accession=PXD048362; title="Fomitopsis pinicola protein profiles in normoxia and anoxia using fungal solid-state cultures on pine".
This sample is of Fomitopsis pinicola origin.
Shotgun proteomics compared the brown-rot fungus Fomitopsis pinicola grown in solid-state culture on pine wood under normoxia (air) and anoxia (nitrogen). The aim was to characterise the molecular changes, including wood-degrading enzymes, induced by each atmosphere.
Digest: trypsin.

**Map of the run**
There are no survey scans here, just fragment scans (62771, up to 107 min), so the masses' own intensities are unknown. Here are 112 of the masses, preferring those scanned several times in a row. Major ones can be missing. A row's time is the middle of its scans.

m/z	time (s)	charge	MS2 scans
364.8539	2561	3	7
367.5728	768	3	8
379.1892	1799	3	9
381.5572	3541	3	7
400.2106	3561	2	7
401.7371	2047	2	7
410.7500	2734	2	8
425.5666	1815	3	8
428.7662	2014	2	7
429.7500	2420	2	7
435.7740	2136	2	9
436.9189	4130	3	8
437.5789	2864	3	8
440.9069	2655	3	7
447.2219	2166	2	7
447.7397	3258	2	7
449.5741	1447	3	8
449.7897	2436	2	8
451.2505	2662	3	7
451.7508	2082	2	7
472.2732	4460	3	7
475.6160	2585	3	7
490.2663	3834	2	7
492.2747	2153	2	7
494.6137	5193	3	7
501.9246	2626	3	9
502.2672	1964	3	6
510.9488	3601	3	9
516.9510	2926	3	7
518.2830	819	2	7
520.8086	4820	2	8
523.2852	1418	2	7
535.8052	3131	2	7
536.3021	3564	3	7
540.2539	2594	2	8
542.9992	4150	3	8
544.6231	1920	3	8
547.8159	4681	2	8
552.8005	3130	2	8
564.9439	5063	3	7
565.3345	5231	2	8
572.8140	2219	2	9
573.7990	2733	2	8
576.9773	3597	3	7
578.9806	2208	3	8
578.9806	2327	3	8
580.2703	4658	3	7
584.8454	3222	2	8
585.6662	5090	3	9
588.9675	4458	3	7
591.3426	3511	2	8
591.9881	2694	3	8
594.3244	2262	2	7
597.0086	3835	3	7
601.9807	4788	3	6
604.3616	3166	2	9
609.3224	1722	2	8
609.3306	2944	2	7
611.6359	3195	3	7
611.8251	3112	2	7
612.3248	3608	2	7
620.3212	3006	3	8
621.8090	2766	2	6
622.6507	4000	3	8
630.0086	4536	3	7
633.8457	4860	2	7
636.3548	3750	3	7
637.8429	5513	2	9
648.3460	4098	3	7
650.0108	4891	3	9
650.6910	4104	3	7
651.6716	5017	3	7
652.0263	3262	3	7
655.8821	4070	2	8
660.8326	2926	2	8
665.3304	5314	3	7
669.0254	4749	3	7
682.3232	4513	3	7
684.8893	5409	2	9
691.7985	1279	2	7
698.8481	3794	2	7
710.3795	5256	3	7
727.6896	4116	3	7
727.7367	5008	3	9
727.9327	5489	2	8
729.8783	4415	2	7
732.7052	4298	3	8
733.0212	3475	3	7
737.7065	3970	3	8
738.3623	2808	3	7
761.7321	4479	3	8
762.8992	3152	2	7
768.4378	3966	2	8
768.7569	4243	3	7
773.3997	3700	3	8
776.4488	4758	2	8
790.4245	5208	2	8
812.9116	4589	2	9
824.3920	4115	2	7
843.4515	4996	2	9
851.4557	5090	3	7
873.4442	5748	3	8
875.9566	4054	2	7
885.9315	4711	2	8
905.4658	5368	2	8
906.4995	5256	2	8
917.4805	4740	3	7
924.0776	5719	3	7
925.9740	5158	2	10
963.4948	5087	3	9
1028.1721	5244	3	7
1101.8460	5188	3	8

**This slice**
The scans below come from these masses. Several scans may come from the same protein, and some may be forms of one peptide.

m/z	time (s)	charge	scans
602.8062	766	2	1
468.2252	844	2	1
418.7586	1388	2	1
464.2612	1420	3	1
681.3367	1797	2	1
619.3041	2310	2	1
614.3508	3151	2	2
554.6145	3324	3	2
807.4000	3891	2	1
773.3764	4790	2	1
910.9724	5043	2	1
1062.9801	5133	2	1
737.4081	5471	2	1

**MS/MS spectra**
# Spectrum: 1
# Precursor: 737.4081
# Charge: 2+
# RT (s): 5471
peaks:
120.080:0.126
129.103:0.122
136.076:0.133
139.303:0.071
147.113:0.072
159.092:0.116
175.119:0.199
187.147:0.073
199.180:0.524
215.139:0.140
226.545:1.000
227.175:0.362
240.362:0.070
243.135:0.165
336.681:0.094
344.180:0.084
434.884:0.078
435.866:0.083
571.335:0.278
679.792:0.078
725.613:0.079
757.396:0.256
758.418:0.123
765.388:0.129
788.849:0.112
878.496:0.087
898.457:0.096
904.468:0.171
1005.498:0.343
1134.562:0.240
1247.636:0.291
Matches:
- IILETFGEPLWR, probability 99%
Peak annotations: 199.180 (a2), 227.175 (b2), 1005.498 (y8), 1247.636 (y10), 571.335 (y4), 757.396 (y6), 1134.562 (y9), 175.119 (y1), 904.468 (y7), 243.135 (internal LE), 215.139 (internal LE-CO), 120.080 (imm F), 159.092 (imm W), 344.180 (internal LET)

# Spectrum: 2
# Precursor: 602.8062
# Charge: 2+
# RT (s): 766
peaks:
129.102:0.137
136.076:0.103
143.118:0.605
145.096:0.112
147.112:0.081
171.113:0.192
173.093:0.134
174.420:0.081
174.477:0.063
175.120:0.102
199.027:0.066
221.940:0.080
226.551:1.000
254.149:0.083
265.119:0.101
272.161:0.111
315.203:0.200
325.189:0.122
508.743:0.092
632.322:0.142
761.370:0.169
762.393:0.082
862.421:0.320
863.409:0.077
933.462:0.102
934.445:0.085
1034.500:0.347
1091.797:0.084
Matches:
- AVTATEESTPAK, probability 99%
Peak annotations: 143.118 (a2), 1034.500 (y10), 862.421 (y8), 315.203 (y3), 171.113 (b2), 761.370 (y7), 632.322 (y6), 129.102 (y1-H2O), 173.093 (internal TA), 325.189 (b4-H2O), 145.096 (internal TA-CO), 272.161 (b3), 933.462 (y9), 508.743 (y10-H2O²⁺), 254.149 (b3-H2O), 147.112 (y1)

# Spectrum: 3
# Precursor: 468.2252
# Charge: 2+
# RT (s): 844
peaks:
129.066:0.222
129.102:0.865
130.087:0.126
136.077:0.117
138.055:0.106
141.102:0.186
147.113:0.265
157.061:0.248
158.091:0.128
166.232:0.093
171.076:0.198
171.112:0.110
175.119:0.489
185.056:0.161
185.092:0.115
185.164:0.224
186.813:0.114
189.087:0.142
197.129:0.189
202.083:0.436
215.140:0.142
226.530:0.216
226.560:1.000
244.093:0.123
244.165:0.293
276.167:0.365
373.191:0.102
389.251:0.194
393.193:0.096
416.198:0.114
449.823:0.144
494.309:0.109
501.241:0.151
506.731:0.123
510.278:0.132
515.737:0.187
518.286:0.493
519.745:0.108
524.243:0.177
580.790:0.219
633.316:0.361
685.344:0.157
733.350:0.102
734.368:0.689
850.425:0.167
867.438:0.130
Matches:
- SNTDELTR, probability 99%
Peak annotations: 734.368 (y6), 518.286 (y4), 175.119 (y1), 202.083 (b2), 276.167 (y2), 633.316 (y5), 389.251 (y3), 185.056 (b2-NH3), 158.091 (y1-NH3), 416.198 (y7-NH3²⁺)

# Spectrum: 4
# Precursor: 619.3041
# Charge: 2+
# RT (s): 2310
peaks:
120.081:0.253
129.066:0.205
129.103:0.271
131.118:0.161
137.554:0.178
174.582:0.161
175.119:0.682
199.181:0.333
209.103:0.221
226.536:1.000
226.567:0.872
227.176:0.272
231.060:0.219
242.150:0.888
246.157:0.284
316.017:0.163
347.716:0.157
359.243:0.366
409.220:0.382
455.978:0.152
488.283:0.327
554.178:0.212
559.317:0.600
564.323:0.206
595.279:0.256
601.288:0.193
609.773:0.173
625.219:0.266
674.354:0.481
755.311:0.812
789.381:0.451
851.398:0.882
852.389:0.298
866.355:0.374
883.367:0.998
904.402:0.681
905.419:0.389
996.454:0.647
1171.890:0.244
Matches:
- GAILQC[+57.0215]ADYAR, probability 99%
Peak annotations: 883.367 (y7), 242.150 (b3), 755.311 (y6), 175.119 (y1), 996.454 (y8), 409.220 (y3), 866.355 (y7-NH3), 246.157 (y2), 595.279 (y5), 129.066 (b2)
Apparently also in the isolation window: LLAHEGDDVDDDAELAR (3+), giving 227.176 (b2), 359.243 (y3), 488.283 (y4), 559.317 (y5), 904.402 (y8)

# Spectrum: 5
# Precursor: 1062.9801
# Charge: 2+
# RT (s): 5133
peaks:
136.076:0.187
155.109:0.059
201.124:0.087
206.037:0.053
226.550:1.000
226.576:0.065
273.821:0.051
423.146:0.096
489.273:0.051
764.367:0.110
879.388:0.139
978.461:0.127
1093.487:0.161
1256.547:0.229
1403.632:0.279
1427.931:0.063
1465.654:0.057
Matches:
- SLYGSDVFYDVDSQTWSR, probability 90%
Peak annotations: 1403.632 (y11), 1256.547 (y10), 136.076 (imm Y), 1093.487 (y9), 879.388 (y7), 978.461 (y8), 764.367 (y6), 201.124 (b2)

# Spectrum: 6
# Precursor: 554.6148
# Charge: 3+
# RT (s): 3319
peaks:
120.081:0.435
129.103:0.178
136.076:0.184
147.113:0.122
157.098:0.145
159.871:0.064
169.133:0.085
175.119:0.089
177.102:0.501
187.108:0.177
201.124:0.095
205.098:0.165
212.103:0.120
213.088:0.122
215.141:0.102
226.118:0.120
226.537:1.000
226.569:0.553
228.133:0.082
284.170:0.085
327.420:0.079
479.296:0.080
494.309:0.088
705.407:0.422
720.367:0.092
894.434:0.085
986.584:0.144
Matches:
- GFSGPDDPALPNPLHK, probability 90%
Peak annotations: 177.102 (a2), 120.081 (imm F), 705.407 (y6), 129.103 (y1-H2O), 205.098 (b2), 986.584 (y9), 147.113 (y1), 720.367 (y14-H2O²⁺), 494.309 (y4), 284.170 (y2)

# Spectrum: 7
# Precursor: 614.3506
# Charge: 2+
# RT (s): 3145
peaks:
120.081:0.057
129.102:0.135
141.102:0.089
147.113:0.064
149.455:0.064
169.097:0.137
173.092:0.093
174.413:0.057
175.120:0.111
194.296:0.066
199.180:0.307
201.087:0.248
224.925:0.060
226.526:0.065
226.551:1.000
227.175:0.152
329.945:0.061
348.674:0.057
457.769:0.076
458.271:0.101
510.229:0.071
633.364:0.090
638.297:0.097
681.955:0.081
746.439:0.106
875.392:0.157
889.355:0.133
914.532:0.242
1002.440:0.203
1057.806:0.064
Matches:
- AEIPALASSGIAK, probability 90%
Peak annotations: 201.087 (b2), 914.532 (y10), 129.102 (y1-H2O), 746.439 (y8), 173.092 (a2), 633.364 (y7), 457.769 (y10²⁺), 147.113 (y1)

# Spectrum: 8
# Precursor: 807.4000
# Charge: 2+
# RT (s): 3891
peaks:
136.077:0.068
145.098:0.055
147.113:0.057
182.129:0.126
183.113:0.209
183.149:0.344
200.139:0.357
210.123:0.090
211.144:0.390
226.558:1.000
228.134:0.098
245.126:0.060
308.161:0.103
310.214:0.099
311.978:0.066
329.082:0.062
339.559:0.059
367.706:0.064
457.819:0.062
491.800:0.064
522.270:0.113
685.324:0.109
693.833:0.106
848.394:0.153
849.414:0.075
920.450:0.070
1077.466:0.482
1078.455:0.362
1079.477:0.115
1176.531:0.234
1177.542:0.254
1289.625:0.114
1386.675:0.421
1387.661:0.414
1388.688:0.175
Matches:
- QVPLVGGDYYPSYR, probability 99%
Peak annotations: 1077.466 (y9), 1386.675 (y12), 200.139 (a2), 1177.542 (y10 iso1), 1176.531 (y10), 848.394 (y6), 1289.625 (y11), 522.270 (y4), 685.324 (y5), 693.833 (y12²⁺), 308.161 (b3-NH3), 310.214 (internal VPL), 228.134 (b2), 210.123 (b2-H2O), 136.077 (imm Y)

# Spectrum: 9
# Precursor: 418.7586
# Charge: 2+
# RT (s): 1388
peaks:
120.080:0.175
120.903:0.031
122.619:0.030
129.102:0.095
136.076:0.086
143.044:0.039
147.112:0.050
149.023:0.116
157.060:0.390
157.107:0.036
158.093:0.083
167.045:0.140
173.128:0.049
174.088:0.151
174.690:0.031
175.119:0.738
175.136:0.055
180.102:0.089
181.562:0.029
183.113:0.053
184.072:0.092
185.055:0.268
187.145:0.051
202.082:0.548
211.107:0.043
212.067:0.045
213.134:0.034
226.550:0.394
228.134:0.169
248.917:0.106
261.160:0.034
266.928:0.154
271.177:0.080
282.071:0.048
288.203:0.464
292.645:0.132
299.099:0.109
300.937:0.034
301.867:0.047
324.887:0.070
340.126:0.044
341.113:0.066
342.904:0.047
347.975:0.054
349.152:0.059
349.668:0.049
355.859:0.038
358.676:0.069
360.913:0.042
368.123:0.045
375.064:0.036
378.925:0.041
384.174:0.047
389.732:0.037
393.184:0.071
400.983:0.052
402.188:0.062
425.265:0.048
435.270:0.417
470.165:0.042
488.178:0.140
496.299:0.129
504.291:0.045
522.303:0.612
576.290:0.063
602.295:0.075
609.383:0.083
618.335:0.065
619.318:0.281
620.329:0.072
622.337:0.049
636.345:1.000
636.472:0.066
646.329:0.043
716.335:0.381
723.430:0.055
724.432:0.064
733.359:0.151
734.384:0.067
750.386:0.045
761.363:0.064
Matches:
- LNIAHIR, probability 90%
Peak annotations: 175.119 (y1), 288.203 (y2), 228.134 (b2), 496.299 (y4), 609.383 (y5), 158.093 (y1-NH3), 271.177 (y2-NH3), 723.430 (y6), 425.265 (y3), 211.107 (b2-NH3), 157.107 (y1-H2O)
Apparently also in the isolation window: SNNSFLR (2+), giving 202.082 (b2), 435.270 (y3), 522.303 (y4), 636.345 (y5), 750.386 (y6)

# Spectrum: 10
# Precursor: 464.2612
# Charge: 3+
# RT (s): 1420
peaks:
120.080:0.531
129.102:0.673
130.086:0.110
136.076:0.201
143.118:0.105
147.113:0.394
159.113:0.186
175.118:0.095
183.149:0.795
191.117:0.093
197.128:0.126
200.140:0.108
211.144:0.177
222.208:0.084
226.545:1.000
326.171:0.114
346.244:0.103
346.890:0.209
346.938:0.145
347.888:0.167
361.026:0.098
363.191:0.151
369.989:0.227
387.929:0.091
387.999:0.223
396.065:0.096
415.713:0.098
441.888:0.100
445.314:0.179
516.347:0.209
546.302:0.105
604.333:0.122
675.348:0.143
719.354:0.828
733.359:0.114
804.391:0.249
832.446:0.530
Matches:
- FRLEEEAAVAKK, probability 99%
Peak annotations: 129.102 (y1-H2O), 120.080 (imm F), 147.113 (y1), 804.391 (b6), 516.347 (y5), 445.314 (y4), 675.348 (b5), 130.086 (y1-NH3), 546.302 (b4), 346.244 (y3)
Apparently also in the isolation window: PIDLQTDK (2+), giving 211.144 (b2), 326.171 (b3), 604.333 (y5), 719.354 (y6), 832.446 (y7)

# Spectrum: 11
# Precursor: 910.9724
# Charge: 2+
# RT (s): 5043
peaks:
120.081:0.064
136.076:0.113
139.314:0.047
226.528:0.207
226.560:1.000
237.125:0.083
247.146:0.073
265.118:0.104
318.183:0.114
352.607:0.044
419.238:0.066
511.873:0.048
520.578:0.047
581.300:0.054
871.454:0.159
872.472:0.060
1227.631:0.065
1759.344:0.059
Matches:
- VFAYIDAGLPDGIQVDK, probability 85%
Peak annotations: 871.454 (y8), 318.183 (b3), 136.076 (imm Y), 247.146 (b2), 1227.631 (y12), 120.081 (imm F)

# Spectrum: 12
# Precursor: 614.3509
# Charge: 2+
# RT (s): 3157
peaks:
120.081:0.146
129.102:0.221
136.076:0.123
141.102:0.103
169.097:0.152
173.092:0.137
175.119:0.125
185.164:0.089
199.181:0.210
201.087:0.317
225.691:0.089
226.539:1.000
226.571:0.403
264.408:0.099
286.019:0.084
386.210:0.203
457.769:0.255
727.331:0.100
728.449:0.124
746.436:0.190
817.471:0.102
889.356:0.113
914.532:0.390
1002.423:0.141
Same precursor as scan 7 and at about the same time. Shared peaks include that scan's b2, y8, y10 and y10²⁺.
Matches:
- AEIPALASSGIAK, probability 90%
Peak annotations: 914.532 (y10), 201.087 (b2), 457.769 (y10²⁺), 129.102 (y1-H2O), 746.436 (y8), 173.092 (a2), 817.471 (y9)

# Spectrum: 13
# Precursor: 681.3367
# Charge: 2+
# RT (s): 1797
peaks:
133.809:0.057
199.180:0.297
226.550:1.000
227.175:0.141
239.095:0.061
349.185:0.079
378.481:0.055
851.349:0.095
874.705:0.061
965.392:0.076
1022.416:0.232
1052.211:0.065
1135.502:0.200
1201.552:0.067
Matches:
- LILGNDNSADSSR, probability 90%
Peak annotations: 199.180 (a2), 1022.416 (y10), 1135.502 (y11), 227.175 (b2), 851.349 (y8), 349.185 (y3), 965.392 (y9)

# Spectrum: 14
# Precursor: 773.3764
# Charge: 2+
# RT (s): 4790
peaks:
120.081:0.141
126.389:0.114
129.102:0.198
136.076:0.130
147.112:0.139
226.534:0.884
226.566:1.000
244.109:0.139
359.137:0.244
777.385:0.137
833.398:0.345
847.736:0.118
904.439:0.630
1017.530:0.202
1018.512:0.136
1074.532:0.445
Matches:
- GWDIGIAGMQVGGER, probability 90%
Peak annotations: 904.439 (y9), 1074.532 (y11), 833.398 (y8), 359.137 (b3), 1017.530 (y10), 244.109 (b2)

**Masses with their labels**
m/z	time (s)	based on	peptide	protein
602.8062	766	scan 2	AVTATEESTPAK	FK506-binding protein (S8DYZ1)
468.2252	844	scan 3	SNTDELTR	Protein kinase domain-containing protein (S8EUX0)
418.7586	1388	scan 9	LNIAHIR	Protein kinase domain-containing protein (S8EUX0)
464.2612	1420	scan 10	FRLEEEAAVAKK	Protein kinase domain-containing protein (S8EUX0)
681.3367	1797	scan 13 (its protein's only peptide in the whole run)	LILGNDNSADSSR	ER membrane protein complex subunit 3 (S8EE04) (rests on one peptide)
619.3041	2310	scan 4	GAILQC[+57.0215]ADYAR	Protein kinase domain-containing protein (S8EUX0)
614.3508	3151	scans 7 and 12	AEIPALASSGIAK	Protein kinase domain-containing protein (S8EUX0)
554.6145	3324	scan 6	GFSGPDDPALPNPLHK	Protein kinase domain-containing protein (S8EUX0)
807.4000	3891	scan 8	QVPLVGGDYYPSYR	Protein kinase domain-containing protein (S8EUX0)
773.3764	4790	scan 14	GWDIGIAGMQVGGER	FK506-binding protein (S8DYZ1)
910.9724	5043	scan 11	VFAYIDAGLPDGIQVDK	SMP-30/Gluconolactonase/LRE-like region domain-containing protein (S8FCI6)
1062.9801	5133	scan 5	SLYGSDVFYDVDSQTWSR	Protein kinase domain-containing protein (S8EUX0)
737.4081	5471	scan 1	IILETFGEPLWR	Protein kinase domain-containing protein (S8EUX0)

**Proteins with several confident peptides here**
- Scans 1, 3, 4, 5, 6, 7, 8, 9, 10 and 12: 9 peptides of Protein kinase domain-containing protein (FOMPIDRAFT_86274, S8EUX0, Fomitopsis schrenkii). These scans cover residues 77-84, 211-221, 330-343, 418-429, 437-490 and 495-506 of its 817 residues.
- Scans 2 and 14: 2 peptides of FK506-binding protein (FOMPIDRAFT_1024919, S8DYZ1, Fomitopsis schrenkii). These scans cover residues 223-234 and 326-340 of its 374 residues.